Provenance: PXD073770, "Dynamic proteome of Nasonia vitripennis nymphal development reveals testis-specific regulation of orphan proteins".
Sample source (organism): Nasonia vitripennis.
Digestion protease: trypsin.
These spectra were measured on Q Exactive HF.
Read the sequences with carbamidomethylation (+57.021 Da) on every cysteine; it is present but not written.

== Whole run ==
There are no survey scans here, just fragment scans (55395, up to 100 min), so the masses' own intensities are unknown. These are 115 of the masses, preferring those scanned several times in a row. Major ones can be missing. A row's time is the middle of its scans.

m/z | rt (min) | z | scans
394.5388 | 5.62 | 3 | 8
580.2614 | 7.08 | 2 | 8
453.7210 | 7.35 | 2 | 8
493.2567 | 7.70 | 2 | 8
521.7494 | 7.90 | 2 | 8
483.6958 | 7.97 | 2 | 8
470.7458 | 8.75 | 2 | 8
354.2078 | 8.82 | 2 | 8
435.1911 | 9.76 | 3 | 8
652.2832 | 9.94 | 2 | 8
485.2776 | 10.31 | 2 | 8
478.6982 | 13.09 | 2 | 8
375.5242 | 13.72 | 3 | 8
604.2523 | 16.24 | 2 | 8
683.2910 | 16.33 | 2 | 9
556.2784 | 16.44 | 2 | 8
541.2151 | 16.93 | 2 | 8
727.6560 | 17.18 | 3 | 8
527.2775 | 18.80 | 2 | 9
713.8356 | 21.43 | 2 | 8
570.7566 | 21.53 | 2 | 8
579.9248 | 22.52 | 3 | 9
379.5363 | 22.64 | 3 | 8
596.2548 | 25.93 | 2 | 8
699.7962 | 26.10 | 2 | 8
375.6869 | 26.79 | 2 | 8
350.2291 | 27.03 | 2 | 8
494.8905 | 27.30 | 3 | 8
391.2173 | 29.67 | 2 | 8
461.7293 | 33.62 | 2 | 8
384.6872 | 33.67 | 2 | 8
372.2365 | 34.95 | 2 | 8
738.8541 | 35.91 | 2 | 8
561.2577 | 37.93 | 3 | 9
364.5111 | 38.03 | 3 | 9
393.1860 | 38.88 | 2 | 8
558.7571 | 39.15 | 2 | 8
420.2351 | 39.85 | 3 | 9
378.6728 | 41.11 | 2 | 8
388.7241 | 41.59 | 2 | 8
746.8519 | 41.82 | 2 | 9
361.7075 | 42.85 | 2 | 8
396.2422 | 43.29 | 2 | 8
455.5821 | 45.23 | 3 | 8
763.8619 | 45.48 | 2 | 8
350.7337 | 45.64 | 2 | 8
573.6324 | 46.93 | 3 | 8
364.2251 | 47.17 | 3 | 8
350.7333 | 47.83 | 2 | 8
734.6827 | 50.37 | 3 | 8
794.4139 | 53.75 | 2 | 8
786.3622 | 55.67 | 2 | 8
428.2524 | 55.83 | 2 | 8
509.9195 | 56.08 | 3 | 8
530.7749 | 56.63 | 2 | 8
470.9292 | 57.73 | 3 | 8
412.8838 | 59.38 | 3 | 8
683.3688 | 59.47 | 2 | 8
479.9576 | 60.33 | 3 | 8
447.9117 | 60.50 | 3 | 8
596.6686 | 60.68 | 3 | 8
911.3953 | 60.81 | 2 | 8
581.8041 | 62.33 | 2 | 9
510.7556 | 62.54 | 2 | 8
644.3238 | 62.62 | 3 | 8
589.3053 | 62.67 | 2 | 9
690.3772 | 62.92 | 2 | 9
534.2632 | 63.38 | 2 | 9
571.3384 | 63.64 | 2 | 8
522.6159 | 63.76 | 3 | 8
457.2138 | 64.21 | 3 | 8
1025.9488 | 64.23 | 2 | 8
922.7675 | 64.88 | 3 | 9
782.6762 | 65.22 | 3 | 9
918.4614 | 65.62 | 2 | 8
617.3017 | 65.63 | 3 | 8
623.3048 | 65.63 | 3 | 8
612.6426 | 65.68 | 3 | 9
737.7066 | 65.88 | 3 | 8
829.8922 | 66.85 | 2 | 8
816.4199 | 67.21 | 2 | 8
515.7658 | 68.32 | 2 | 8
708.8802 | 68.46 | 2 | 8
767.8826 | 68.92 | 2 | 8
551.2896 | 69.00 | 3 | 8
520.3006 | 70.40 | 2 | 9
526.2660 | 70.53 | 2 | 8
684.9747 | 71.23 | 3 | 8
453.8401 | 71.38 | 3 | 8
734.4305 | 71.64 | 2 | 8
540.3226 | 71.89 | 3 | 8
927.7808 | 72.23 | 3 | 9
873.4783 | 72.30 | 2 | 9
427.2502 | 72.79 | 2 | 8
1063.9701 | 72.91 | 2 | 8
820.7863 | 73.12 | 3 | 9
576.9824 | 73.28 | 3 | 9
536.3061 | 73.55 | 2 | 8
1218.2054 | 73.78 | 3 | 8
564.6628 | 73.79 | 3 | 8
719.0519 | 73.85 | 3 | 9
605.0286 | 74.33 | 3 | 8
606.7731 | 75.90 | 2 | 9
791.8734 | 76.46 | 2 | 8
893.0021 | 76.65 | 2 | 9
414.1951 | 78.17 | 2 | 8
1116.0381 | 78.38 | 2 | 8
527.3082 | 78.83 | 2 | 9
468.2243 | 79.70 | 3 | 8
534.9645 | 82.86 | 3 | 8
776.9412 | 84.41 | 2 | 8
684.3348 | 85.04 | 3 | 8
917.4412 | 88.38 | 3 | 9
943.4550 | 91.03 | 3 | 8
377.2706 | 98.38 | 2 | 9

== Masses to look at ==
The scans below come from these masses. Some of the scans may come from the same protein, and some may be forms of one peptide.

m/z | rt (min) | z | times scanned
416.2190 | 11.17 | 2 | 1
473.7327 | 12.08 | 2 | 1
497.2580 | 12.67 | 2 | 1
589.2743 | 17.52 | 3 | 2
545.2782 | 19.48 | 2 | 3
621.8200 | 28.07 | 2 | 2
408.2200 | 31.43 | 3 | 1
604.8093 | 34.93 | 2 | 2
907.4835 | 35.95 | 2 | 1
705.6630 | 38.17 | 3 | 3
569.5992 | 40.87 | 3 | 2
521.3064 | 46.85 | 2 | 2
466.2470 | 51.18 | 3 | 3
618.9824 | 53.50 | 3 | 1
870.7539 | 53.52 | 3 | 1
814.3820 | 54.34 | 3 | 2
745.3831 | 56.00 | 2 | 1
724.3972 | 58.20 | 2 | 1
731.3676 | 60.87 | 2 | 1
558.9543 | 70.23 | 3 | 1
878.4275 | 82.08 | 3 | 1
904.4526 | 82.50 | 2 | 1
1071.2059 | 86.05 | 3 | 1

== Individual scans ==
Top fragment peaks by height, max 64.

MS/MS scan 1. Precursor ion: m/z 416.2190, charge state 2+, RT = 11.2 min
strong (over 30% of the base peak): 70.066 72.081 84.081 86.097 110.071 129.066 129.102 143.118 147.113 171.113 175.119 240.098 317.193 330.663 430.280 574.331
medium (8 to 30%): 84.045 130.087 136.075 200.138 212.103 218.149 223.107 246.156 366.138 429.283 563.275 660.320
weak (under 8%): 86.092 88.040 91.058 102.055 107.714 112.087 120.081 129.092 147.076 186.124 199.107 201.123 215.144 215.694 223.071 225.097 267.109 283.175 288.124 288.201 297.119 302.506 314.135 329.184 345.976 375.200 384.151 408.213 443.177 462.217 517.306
Peak annotations: {"175.119": "y(1)", "246.156": "y(2)", "317.193": "y(3)", "430.280": "y(4)", "517.306": "y(5)", "574.331": "y(6)", "240.098": "b(2)-H2O", "297.119": "b(3)-H2O", "384.151": "b(4)-H2O", "102.055": "a(1)", "329.184": "int GSIA", "84.045": "imm. E-H2O", "86.097": "imm. L/I", "112.087": "imm. R-NH3"}
Candidate peptides:
- EQGSIAAR (99%)

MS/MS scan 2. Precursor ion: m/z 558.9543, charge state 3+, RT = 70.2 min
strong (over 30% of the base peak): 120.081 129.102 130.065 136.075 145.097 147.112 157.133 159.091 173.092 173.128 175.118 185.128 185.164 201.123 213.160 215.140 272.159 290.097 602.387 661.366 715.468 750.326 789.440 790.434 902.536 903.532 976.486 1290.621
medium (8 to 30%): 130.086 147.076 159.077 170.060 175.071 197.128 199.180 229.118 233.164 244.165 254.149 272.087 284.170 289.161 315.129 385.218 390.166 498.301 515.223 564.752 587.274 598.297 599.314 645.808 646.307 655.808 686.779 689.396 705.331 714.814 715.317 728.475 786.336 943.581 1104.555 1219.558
Peak annotations: {"147.112": "y(1)", "284.170": "y(2)", "385.218": "y(3)", "498.301": "y(4)", "661.366": "y(5)", "976.486": "y(7)", "1104.555": "y(8)", "1219.558": "y(9)", "645.808": "y(10)++", "185.128": "b(2)", "272.159": "b(3)", "1290.621": "b(11)", "129.102": "y(1)-H2O", "130.086": "y(1)-NH3", "254.149": "b(3)-H2O", "157.133": "a(2)", "244.165": "a(3)", "315.129": "int ADQ", "136.075": "imm. Y", "159.091": "imm. W", "646.307": "y(10)++ 13C"}
Candidate peptides:
- LASIADQWEYLTHK (99%)

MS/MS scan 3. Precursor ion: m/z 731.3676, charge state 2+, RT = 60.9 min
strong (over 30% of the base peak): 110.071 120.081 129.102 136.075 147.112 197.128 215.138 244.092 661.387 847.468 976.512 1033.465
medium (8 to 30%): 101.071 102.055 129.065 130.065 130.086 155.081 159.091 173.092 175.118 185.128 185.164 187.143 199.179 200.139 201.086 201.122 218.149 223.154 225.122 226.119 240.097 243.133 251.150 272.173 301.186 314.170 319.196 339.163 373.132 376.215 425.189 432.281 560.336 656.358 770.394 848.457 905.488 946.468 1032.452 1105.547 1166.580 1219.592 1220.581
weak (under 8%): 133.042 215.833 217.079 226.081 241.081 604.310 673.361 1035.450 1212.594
Peak annotations: {"147.112": "y(1)", "218.149": "y(2)", "319.196": "y(3)", "432.281": "y(4)", "560.336": "y(5)", "661.387": "y(6)", "847.468": "y(7)", "976.512": "y(8)", "1105.547": "y(9)", "1219.592": "y(10)", "243.133": "b(2)", "129.102": "y(1)-H2O", "130.086": "y(1)-NH3", "200.139": "y(2)-H2O", "201.122": "y(2)-NH3", "301.186": "y(3)-H2O", "225.122": "b(2)-H2O", "339.163": "b(3)-H2O", "102.055": "a(1)", "215.138": "a(2)", "155.081": "int TA-H2O", "173.092": "int TA", "226.081": "int NE-H2O", "244.092": "int NE", "373.132": "int NEE", "101.071": "imm. Q", "159.091": "imm. W"}
Candidate peptides:
- EINEEWTQLTAK (99%)

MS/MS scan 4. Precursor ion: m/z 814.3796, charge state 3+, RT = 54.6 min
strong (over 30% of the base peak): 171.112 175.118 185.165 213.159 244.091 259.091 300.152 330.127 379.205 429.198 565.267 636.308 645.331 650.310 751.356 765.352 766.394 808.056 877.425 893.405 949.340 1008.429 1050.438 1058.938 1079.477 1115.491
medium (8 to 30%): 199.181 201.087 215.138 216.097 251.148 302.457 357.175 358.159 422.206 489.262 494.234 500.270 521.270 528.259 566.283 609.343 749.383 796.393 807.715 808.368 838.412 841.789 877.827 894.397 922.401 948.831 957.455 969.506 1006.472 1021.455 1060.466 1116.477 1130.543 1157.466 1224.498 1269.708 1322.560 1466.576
Peak annotations: {"422.206": "y(3)", "521.270": "y(4)", "650.310": "y(5)", "749.383": "y(6)", "877.425": "y(7)", "1006.472": "y(8)", "244.091": "b(2)", "922.401": "b(8)", "1021.455": "b(9)", "1322.560": "b(12)", "751.356": "y(13)-H2O++", "1060.466": "b(10)-H2O", "216.097": "a(2)", "894.397": "a(8)", "808.368": "parent-H2O+++"}
Candidate peptides:
- ENHAQVQDVGEDLEQVEVM(+15.99)QK (90%)

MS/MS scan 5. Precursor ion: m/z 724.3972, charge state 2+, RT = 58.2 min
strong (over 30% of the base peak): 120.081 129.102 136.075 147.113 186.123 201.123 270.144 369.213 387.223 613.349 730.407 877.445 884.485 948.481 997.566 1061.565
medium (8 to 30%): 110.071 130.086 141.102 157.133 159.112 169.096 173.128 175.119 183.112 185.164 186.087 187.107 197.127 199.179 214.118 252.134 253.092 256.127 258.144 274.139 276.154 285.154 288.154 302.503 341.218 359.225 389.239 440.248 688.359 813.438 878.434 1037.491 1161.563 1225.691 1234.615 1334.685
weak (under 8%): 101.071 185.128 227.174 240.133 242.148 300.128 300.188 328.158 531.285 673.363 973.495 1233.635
Peak annotations: {"147.113": "y(1)", "276.154": "y(2)", "389.239": "y(3)", "730.407": "y(7)", "877.445": "y(8)", "948.481": "y(9)", "1061.565": "y(10)", "531.285": "y(10)++", "1334.685": "y(13)", "201.123": "b(2)", "288.154": "b(3)", "387.223": "b(4)", "129.102": "y(1)-H2O", "130.086": "y(1)-NH3", "258.144": "y(2)-H2O", "884.485": "y(9)-CH4SO", "997.566": "y(10)-CH4SO", "183.112": "b(2)-H2O", "270.144": "b(3)-H2O", "369.213": "b(4)-H2O", "173.128": "a(2)", "359.225": "a(4)", "157.133": "int LA-CO", "159.112": "int SV-CO", "169.096": "int SV-H2O", "185.128": "int LA", "187.107": "int SV", "199.179": "int LI-CO", "227.174": "int LI", "256.127": "int SSV-H2O", "274.139": "int SSV", "285.154": "int GNL", "341.218": "int NLI"}
Candidate peptides:
- ISSVLAM(+15.99)GGNLIEK (99%)

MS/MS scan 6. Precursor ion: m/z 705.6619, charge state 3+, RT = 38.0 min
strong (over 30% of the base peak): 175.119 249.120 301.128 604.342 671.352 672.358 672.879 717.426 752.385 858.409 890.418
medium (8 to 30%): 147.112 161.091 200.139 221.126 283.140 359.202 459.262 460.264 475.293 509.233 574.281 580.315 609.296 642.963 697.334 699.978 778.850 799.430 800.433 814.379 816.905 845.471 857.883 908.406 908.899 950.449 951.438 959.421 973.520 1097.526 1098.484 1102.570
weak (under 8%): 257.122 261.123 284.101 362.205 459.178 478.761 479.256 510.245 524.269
Peak annotations: {"175.119": "y(1)", "475.293": "y(4)", "604.342": "y(5)", "717.426": "y(6)", "845.471": "y(7)", "973.520": "y(8)", "1102.570": "y(9)", "752.385": "y(14)++", "816.905": "y(15)++", "890.418": "y(16)++", "642.963": "y(17)+++", "478.761": "y(8)-NH3++", "671.352": "y(12)-H2O++", "161.091": "a(2)", "699.978": "parent-NH3+++"}
Candidate peptides:
- TSM(+15.99)M(+15.99)EGSGSLEQQLEATKR (99%)

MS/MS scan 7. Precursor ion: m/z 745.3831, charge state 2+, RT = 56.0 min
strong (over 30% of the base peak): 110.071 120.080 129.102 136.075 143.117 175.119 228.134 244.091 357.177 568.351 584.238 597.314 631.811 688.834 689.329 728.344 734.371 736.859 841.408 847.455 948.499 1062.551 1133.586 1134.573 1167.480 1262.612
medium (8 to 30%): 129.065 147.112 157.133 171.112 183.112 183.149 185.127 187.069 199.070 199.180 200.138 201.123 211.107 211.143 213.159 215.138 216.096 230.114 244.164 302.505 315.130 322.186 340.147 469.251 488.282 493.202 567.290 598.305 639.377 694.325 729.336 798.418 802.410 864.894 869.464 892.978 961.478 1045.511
Peak annotations: {"175.119": "y(1)", "322.186": "y(2)", "469.251": "y(3)", "597.314": "y(4)", "734.371": "y(5)", "847.455": "y(6)", "948.499": "y(7)", "1062.551": "y(8)", "1133.586": "y(9)", "567.290": "y(9)++", "1262.612": "y(10)", "631.811": "y(10)++", "688.834": "y(11)++", "228.134": "b(2)", "357.177": "b(3)", "1045.511": "y(8)-NH3", "211.107": "b(2)-NH3", "340.147": "b(3)-NH3", "200.138": "a(2)", "736.859": "parent-NH3++", "215.138": "int TL", "216.096": "int NT", "244.091": "int NE", "315.130": "int NEA", "110.071": "imm. H", "120.080": "imm. F", "689.329": "y(11)++ 13C"}
Candidate peptides:
- LNEANTLHQFFR (99%)

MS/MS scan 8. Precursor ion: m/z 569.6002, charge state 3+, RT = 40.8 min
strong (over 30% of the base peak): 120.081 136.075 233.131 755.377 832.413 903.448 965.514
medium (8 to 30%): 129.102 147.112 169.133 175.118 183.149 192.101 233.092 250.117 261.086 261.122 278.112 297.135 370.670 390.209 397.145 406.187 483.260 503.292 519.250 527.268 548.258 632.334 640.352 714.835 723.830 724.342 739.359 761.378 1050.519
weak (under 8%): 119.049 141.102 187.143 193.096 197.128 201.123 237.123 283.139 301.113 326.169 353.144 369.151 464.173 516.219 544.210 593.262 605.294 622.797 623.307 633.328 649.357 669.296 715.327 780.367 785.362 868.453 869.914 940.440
Peak annotations: {"175.118": "y(1)", "390.209": "y(3)", "503.292": "y(4)", "632.334": "y(5)", "761.378": "y(6)", "832.413": "y(7)", "903.448": "y(8)", "1050.519": "y(9)", "622.797": "y(11)++", "723.830": "y(13)++", "780.367": "y(14)++", "261.122": "b(2)", "714.835": "y(13)-H2O++", "715.327": "y(13)-NH3++", "197.128": "b(2)-CH4SO", "593.262": "b(6)-CH4SO", "233.131": "a(2)", "397.145": "int SDGH", "120.081": "imm. F"}
Candidate peptides:
- M(+15.99)LSDGHFAAEEISQR (99%)

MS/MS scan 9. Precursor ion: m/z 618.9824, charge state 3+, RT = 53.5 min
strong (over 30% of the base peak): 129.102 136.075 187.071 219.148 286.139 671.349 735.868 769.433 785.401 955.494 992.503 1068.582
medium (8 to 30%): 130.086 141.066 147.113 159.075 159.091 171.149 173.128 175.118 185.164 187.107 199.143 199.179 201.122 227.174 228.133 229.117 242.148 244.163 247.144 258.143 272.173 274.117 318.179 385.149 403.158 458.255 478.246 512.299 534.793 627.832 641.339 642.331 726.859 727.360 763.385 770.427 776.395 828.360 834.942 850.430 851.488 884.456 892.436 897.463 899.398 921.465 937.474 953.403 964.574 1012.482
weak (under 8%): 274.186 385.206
Peak annotations: {"175.118": "y(1)", "274.186": "y(2)", "512.299": "y(4)", "641.339": "y(5)", "769.433": "y(6)", "884.456": "y(7)", "955.494": "y(8)", "478.246": "y(8)++", "1068.582": "y(9)", "534.793": "y(9)++", "627.832": "y(10)++", "671.349": "y(11)++", "735.868": "y(12)++", "785.401": "y(13)++", "834.942": "y(14)++", "187.071": "b(2)", "286.139": "b(3)", "385.206": "b(4)", "937.474": "y(8)-H2O", "726.859": "y(12)-H2O++", "727.360": "y(12)-NH3++", "776.395": "y(13)-H2O++", "159.075": "a(2)", "258.143": "a(3)", "171.149": "int VV-CO", "199.143": "int VV", "201.122": "int VE-CO", "229.117": "int VE", "274.117": "int SW", "385.149": "int ESW-H2O", "403.158": "int ESW", "159.091": "imm. W"}
Candidate peptides:
- ADVVESWIADKETHVR (99%)

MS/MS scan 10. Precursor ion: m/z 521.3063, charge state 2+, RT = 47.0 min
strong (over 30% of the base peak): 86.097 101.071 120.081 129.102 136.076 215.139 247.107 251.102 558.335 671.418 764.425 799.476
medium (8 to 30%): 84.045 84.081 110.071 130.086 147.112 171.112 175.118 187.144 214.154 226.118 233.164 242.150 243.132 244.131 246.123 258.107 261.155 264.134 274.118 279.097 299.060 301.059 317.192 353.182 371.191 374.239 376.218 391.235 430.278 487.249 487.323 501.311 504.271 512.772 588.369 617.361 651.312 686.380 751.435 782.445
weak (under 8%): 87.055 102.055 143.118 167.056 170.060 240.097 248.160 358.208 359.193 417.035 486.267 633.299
Peak annotations: {"175.118": "y(1)", "317.192": "y(3)", "430.278": "y(4)", "501.311": "y(5)", "558.335": "y(6)", "671.418": "y(7)", "799.476": "y(8)", "243.132": "b(2)", "371.191": "b(3)", "782.445": "y(8)-NH3", "353.182": "b(3)-H2O", "215.139": "a(2)", "242.150": "int LGA", "84.045": "imm. E-H2O", "86.097": "imm. L/I", "101.071": "imm. Q", "102.055": "imm. E"}
Candidate peptides:
- LEQLGALAAR (99%)
Probable second peptide in the scan: QYYTLLNK [z=2] - y(1) 147.112, y(2) 261.155, y(3) 374.239, y(4) 487.323, y(5) 588.369, y(6) 751.435

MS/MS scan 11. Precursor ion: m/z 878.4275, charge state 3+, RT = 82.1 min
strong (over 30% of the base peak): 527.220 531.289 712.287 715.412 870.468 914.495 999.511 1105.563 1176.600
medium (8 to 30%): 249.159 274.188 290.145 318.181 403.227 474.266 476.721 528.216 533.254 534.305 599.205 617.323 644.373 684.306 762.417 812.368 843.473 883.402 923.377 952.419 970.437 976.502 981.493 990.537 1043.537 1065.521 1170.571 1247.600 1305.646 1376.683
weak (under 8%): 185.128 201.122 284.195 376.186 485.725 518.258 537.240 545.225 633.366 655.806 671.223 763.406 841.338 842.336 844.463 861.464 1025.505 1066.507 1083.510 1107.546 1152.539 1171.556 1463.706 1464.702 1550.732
Peak annotations: {"290.145": "y(2)", "403.227": "y(3)", "474.266": "y(4)", "531.289": "y(5)", "644.373": "y(6)", "715.412": "y(7)", "843.473": "y(8)", "990.537": "y(9)", "1105.563": "y(10)", "1176.600": "y(11)", "1305.646": "y(12)", "1376.683": "y(13)", "1463.706": "y(14)", "1550.732": "y(15)", "537.240": "b(5)", "684.306": "b(6)", "812.368": "b(7)", "883.402": "b(8)", "970.437": "b(9)", "485.725": "b(9)++", "1083.510": "b(10)", "1170.571": "b(11)", "952.419": "b(9)-H2O", "476.721": "b(9)-H2O++", "1065.521": "b(10)-H2O", "1066.507": "b(10)-NH3", "533.254": "b(10)-H2O++", "1152.539": "b(11)-H2O", "655.806": "b(13)-H2O++", "185.128": "int AL", "201.122": "int SL", "1464.702": "y(14) 13C"}
Candidate peptides:
- EAHAQFQASLSSAEADFQALGALDR (99%)

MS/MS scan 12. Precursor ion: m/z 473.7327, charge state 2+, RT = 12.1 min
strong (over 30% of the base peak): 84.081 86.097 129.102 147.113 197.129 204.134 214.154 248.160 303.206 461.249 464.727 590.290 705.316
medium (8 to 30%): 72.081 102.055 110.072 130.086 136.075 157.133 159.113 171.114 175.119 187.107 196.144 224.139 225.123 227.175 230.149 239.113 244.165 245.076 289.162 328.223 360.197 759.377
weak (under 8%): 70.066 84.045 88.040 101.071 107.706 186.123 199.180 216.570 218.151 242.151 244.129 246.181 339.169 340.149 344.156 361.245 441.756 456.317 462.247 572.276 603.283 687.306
Peak annotations: {"175.119": "y(1)", "289.162": "y(2)", "360.197": "y(3)", "461.249": "y(4)", "590.290": "y(5)", "705.316": "y(6)", "242.151": "b(2)", "572.276": "y(5)-H2O", "687.306": "y(6)-H2O", "344.156": "y(6)-H2O++", "224.139": "b(2)-H2O", "225.123": "b(2)-NH3", "339.169": "b(3)-H2O", "340.149": "b(3)-NH3", "101.071": "a(1)", "214.154": "a(2)", "464.727": "parent-H2O++", "84.045": "imm. E-H2O", "86.097": "imm. L/I", "88.040": "imm. D", "102.055": "imm. E"}
Candidate peptides:
- QLDETANR (99%)

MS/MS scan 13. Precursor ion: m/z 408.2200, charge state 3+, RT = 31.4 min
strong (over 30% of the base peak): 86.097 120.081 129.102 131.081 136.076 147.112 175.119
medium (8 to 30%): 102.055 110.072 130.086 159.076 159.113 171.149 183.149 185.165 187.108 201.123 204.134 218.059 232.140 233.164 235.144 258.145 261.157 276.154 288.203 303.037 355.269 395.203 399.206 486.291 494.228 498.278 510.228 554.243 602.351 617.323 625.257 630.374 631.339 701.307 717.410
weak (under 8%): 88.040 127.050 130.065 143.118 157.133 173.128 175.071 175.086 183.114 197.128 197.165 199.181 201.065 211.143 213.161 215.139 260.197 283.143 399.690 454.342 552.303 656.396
Peak annotations: {"175.119": "y(1)", "232.140": "y(2)", "395.203": "y(3)", "510.228": "y(4)", "625.257": "y(5)", "355.269": "b(3)", "454.342": "b(4)", "86.097": "imm. L/I", "88.040": "imm. D", "136.076": "imm. Y"}
Candidate peptides:
- KLLVGSDDYGR (99%)

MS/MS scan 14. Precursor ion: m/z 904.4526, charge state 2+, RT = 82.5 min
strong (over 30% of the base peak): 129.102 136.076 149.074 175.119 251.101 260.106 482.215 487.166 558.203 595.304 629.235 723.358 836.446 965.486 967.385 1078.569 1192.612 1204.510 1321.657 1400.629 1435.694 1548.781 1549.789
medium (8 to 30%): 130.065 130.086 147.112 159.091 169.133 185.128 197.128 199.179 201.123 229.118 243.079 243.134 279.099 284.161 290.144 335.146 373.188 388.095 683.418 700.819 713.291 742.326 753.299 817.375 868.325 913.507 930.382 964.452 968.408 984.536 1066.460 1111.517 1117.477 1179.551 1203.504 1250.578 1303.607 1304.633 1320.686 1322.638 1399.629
Peak annotations: {"175.119": "y(1)", "335.146": "y(2)", "482.215": "y(3)", "595.304": "y(4)", "723.358": "y(5)", "836.446": "y(6)", "965.486": "y(7)", "1078.569": "y(8)", "1192.612": "y(9)", "1435.694": "y(11)", "1548.781": "y(12)", "260.106": "b(2)", "373.188": "b(3)", "243.079": "b(2)-NH3", "713.291": "b(6)-NH3", "1549.789": "y(12) 13C"}
Candidate peptides:
- MQLDQNLELQLFCR (90%)

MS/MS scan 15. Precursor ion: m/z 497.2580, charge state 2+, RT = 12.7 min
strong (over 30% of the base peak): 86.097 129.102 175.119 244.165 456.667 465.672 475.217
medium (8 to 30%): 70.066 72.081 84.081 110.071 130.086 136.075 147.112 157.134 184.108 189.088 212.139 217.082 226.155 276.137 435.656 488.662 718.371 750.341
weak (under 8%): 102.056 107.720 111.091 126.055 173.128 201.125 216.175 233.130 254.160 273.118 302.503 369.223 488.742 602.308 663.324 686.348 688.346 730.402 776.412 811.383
Peak annotations: {"147.112": "y(1)", "244.165": "y(2)", "718.371": "y(6)", "276.137": "b(2)", "750.341": "b(6)", "129.102": "y(1)-H2O", "130.086": "y(1)-NH3", "226.155": "y(2)-H2O", "212.139": "b(2)-CH4SO", "686.348": "b(6)-CH4SO", "488.742": "parent-NH3++", "475.217": "int PYVD", "70.066": "imm. P", "72.081": "imm. V", "84.081": "imm. K-NH3", "136.075": "imm. Y"}
Candidate peptides:
- M(+15.99)KPYVDPK (90%)

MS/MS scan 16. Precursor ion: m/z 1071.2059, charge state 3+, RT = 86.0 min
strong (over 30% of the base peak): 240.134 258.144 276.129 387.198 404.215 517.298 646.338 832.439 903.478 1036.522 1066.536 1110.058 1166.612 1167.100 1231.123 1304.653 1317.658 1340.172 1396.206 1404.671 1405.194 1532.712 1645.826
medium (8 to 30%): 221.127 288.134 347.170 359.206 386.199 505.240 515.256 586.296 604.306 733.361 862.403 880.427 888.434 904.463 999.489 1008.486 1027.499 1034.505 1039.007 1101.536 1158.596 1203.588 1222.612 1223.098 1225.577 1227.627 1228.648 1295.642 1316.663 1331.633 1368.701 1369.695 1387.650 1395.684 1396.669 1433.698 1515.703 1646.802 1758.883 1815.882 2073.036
Peak annotations: {"404.215": "y(3)", "517.298": "y(4)", "646.338": "y(5)", "832.439": "y(7)", "903.478": "y(8)", "1066.536": "y(9)", "1203.588": "y(10)", "1317.658": "y(11)", "1404.671": "y(12)", "1532.712": "y(13)", "1645.826": "y(14)", "1758.883": "y(15)", "1036.522": "y(18)++", "1110.058": "y(19)++", "1166.612": "y(20)++", "1231.123": "y(21)++", "1304.653": "y(22)++", "1340.172": "y(23)++", "258.144": "b(3)", "604.306": "b(6)", "880.427": "b(8)", "386.199": "y(3)-H2O", "1387.650": "y(12)-NH3", "1515.703": "y(13)-NH3", "999.489": "y(17)-NH3++", "1101.536": "y(19)-NH3++", "1222.612": "y(21)-NH3++", "1295.642": "y(22)-H2O++", "240.134": "b(3)-H2O", "387.198": "b(4)-H2O", "515.256": "b(5)-H2O", "586.296": "b(6)-H2O", "733.361": "b(7)-H2O", "862.403": "b(8)-H2O", "1225.577": "b(22)-NH3++", "1395.684": "b(25)-H2O++", "1396.206": "b(25)-NH3++", "347.170": "int FQA"}
Candidate peptides:
- VGTFQAFELFGQQLLQSNHYASVEIQEK (99%)

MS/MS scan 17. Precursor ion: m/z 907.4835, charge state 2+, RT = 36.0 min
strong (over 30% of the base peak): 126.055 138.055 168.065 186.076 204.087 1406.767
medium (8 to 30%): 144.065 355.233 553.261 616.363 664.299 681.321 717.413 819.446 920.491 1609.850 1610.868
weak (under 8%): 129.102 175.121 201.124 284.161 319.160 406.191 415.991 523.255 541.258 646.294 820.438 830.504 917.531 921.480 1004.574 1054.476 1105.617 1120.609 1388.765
Peak annotations: none
Candidate peptides: none found

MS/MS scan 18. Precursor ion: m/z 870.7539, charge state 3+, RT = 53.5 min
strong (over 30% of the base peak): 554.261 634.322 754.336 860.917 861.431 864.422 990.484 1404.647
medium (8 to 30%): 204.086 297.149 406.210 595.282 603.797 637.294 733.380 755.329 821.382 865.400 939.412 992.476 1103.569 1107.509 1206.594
Peak annotations: {"406.210": "y(3)", "634.322": "y(5)", "733.380": "y(6)", "861.431": "y(7)", "990.484": "y(8)", "1103.569": "y(9)", "1404.647": "y(12)", "637.294": "b(6)", "864.422": "b(8)", "992.476": "b(9)", "1107.509": "b(10)", "554.261": "b(10)++", "1206.594": "b(11)", "603.797": "b(11)++", "754.336": "b(14)++", "939.412": "b(17)++", "865.400": "y(15)-NH3++", "297.149": "b(3)-H2O", "595.282": "b(11)-NH3++"}
Candidate peptides:
- GKENHAQVQDVGEDLEQVEVMQK (90%)

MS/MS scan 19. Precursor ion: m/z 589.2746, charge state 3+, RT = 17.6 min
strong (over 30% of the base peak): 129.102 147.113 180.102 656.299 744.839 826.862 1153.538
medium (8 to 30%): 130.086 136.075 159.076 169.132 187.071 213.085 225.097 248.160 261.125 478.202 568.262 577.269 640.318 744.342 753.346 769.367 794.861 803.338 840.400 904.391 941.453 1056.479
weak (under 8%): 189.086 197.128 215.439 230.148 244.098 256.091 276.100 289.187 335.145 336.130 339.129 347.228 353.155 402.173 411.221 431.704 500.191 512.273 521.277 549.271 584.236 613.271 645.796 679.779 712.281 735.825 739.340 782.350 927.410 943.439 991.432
Peak annotations: {"147.113": "y(1)", "248.160": "y(2)", "411.221": "y(3)", "512.273": "y(4)", "640.318": "y(5)", "769.367": "y(6)", "840.400": "y(7)", "941.453": "y(8)", "1056.479": "y(9)", "1153.538": "y(10)", "577.269": "y(10)++", "645.796": "y(11)++", "753.346": "y(13)++", "826.862": "y(14)++", "261.125": "b(2)", "613.271": "b(5)", "129.102": "y(1)-H2O", "130.086": "y(1)-NH3", "230.148": "y(2)-H2O", "568.262": "y(10)-H2O++", "744.342": "y(13)-H2O++", "744.839": "y(13)-NH3++", "794.861": "y(14)-CH4SO++", "197.128": "b(2)-CH4SO", "549.271": "b(5)-CH4SO", "213.085": "int PD", "225.097": "int SH", "276.100": "int M(+15.99)Q", "335.145": "int QSH-H2O", "353.155": "int QSH", "500.191": "int M(+15.99)QSH", "136.075": "imm. Y"}
Candidate peptides:
- LM(+15.99)QSHPDTAEQTYTK (99%)
Probable second peptide in the scan: DASTM(+15.99)GYM(+15.99)AAK [z=2] - b(2) 187.071, y(3) 289.187, y(6) 656.299, y(7) 803.338, y(8) 904.391

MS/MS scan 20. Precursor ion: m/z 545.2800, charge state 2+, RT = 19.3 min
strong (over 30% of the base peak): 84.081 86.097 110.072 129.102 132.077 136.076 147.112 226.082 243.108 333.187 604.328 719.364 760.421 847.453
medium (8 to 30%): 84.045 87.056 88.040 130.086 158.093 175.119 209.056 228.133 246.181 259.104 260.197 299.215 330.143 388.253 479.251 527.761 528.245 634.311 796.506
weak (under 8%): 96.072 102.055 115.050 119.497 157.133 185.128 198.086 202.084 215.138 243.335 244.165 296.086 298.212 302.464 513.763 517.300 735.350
Peak annotations: {"147.112": "y(1)", "260.197": "y(2)", "388.253": "y(4)", "517.300": "y(5)", "604.328": "y(6)", "760.421": "y(8)", "847.453": "y(9)", "243.108": "b(2)", "330.143": "b(3)", "129.102": "y(1)-H2O", "130.086": "y(1)-NH3", "479.251": "y(10)-H2O++", "226.082": "b(2)-NH3", "87.056": "a(1)", "157.133": "int AL-CO", "185.128": "int AL", "84.045": "imm. E-H2O", "84.081": "imm. K-NH3", "86.097": "imm. L/I", "102.055": "imm. E"}
Candidate peptides:
- NQSGVSEGALK (99%)

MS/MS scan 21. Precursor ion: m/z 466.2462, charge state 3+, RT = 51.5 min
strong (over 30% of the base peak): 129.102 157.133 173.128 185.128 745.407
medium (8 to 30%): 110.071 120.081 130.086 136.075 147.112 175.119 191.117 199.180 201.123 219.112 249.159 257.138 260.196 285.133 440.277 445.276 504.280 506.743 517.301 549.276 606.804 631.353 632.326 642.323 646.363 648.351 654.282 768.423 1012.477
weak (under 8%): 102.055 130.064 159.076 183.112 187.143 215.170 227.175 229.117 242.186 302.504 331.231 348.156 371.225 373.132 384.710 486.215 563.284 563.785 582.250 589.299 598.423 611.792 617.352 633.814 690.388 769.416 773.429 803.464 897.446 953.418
Peak annotations: {"147.112": "y(1)", "260.196": "y(2)", "445.276": "y(4)", "631.353": "y(5)", "768.423": "y(6)", "384.710": "y(6)++", "897.446": "y(7)", "1012.477": "y(8)", "506.743": "y(8)++", "563.284": "y(9)++", "606.804": "y(10)++", "642.323": "y(11)++", "185.128": "b(2)", "129.102": "y(1)-H2O", "130.086": "y(1)-NH3", "242.186": "y(2)-H2O", "371.225": "y(3)-NH3", "633.814": "y(11)-NH3++", "157.133": "a(2)", "159.076": "int AS", "173.128": "int SL-CO", "183.112": "int SL-H2O", "201.123": "int SL", "229.117": "int LD", "102.055": "imm. E", "110.071": "imm. H"}
Candidate peptides:
- LASLDEHWGQLK (99%)
Probable second peptide in the scan: AILDADALK [z=2] - y(3) 331.231, y(5) 517.301, y(6) 632.326, y(7) 745.407

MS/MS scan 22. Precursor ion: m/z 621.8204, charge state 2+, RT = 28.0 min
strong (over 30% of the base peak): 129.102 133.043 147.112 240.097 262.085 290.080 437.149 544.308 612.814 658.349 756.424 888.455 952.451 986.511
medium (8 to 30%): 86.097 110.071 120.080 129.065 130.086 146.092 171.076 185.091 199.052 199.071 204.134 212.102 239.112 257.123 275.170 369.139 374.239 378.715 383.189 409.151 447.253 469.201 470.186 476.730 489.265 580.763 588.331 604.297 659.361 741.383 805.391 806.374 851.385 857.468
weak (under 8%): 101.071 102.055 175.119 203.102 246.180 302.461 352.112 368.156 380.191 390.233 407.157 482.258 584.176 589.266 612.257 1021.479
Peak annotations: {"147.112": "y(1)", "204.134": "y(2)", "275.170": "y(3)", "374.239": "y(4)", "489.265": "y(5)", "588.331": "y(6)", "756.424": "y(8)", "378.715": "y(8)++", "857.468": "y(9)", "986.511": "y(10)", "257.123": "b(2)", "129.102": "y(1)-H2O", "130.086": "y(1)-NH3", "239.112": "b(2)-H2O", "240.097": "b(2)-NH3", "368.156": "b(3)-H2O", "369.139": "b(3)-NH3", "469.201": "b(4)-H2O", "470.186": "b(4)-NH3", "851.385": "b(8)-H2O", "101.071": "a(1)", "612.814": "parent-H2O++", "129.065": "int AG", "383.189": "int PAVD", "482.258": "int PAVDV", "102.055": "imm. E"}
Candidate peptides:
- QQETPAVDVAGK (99%)
Probable second peptide in the scan: CEFM(+15.99)NPGGSVK [z=2] - y(2) 246.180, b(2) 290.080, y(4) 390.233, b(3) 437.149, y(5) 447.253, y(6) 544.308, y(7) 658.349, y(9) 952.451

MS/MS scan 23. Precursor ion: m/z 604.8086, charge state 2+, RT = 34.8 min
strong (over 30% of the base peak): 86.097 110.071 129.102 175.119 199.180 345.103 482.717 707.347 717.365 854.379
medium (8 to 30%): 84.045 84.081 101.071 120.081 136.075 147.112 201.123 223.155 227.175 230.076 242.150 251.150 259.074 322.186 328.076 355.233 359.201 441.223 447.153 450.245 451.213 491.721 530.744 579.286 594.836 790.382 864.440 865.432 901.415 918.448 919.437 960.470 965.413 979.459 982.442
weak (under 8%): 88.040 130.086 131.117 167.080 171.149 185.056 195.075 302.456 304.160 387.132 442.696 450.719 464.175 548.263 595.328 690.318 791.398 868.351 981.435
Peak annotations: {"175.119": "y(1)", "322.186": "y(2)", "450.245": "y(3)", "579.286": "y(4)", "707.347": "y(5)", "854.379": "y(6)", "982.442": "y(7)", "491.721": "y(7)++", "548.263": "y(8)++", "227.175": "b(2)", "355.233": "b(3)", "690.318": "y(5)-NH3", "790.382": "y(6)-CH4SO", "965.413": "y(7)-NH3", "482.717": "y(7)-H2O++", "199.180": "a(2)", "242.150": "int LQ", "84.045": "imm. E-H2O", "86.097": "imm. L/I", "101.071": "imm. Q", "120.081": "imm. F"}
Candidate peptides:
- LLQM(+15.99)QEQFR (99%)

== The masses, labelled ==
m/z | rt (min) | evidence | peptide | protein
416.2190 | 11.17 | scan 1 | EQGSIAAR | Spectrin alpha chain (A0A7M7IPM5)
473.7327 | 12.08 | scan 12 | QLDETANR | Spectrin alpha chain (A0A7M7IPM5)
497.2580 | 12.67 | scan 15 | M(+15.99)KPYVDPK | Spectrin alpha chain (A0A7M7IPM5)
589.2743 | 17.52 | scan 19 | LM(+15.99)QSHPDTAEQTYTK | Spectrin alpha chain (A0A7M7IPM5)
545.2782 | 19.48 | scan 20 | NQSGVSEGALK | Spectrin alpha chain (A0A7M7IPM5)
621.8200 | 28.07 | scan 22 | QQETPAVDVAGK | Spectrin alpha chain (A0A7M7IPM5)
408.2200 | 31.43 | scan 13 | KLLVGSDDYGR | Spectrin alpha chain (A0A7M7IPM5)
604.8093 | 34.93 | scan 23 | LLQM(+15.99)QEQFR | Spectrin alpha chain (A0A7M7IPM5)
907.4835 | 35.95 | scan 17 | unknown | -
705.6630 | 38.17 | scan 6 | TSM(+15.99)M(+15.99)EGSGSLEQQLEATKR | Spectrin alpha chain (A0A7M7IPM5)
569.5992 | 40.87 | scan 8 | M(+15.99)LSDGHFAAEEISQR | Spectrin alpha chain (A0A7M7IPM5)
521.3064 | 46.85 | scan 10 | LEQLGALAAR | Spectrin alpha chain (A0A7M7IPM5)
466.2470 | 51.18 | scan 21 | LASLDEHWGQLK | Spectrin alpha chain (A0A7M7IPM5)
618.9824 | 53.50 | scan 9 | ADVVESWIADKETHVR | Spectrin alpha chain (A0A7M7IPM5)
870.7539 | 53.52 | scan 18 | GKENHAQVQDVGEDLEQVEVMQK | Spectrin alpha chain (A0A7M7IPM5)
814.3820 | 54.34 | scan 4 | ENHAQVQDVGEDLEQVEVM(+15.99)QK | Spectrin alpha chain (A0A7M7IPM5)
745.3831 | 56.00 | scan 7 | LNEANTLHQFFR | Spectrin alpha chain (A0A7M7IPM5)
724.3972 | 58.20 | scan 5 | ISSVLAM(+15.99)GGNLIEK | Spectrin alpha chain (A0A7M7IPM5)
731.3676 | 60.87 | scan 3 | EINEEWTQLTAK | Spectrin alpha chain (A0A7M7IPM5)
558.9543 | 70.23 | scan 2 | LASIADQWEYLTHK | Spectrin alpha chain (A0A7M7IPM5)
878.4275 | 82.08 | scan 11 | EAHAQFQASLSSAEADFQALGALDR | Spectrin alpha chain (A0A7M7IPM5)
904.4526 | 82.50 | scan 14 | MQLDQNLELQLFCR | Spectrin alpha chain (A0A7M7IPM5)
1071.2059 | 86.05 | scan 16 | VGTFQAFELFGQQLLQSNHYASVEIQEK | Spectrin alpha chain (A0A7M7IPM5)

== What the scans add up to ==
- Scans 1, 2, 3, 4, 5, 6, 7, 8, 9, 10, 11, 12, 13, 14, 15, 16, 18, 19, 20, 21, 22 and 23: 22 peptides of Spectrin alpha chain (A0A7M7IPM5). These scans cover residues 855-881, 963-974, 1045-1052, 1096-1118, 1243-1265, 1268-1279, 1359-1386, 1406-1419, 1575-1588, 1602-1615, 1729-1740, 1753-1763, 1927-1936, 1954-1969, 2048-2056, 2100-2124, 2195-2213, 2279-2289 and 2408-2415 of its 2436 residues.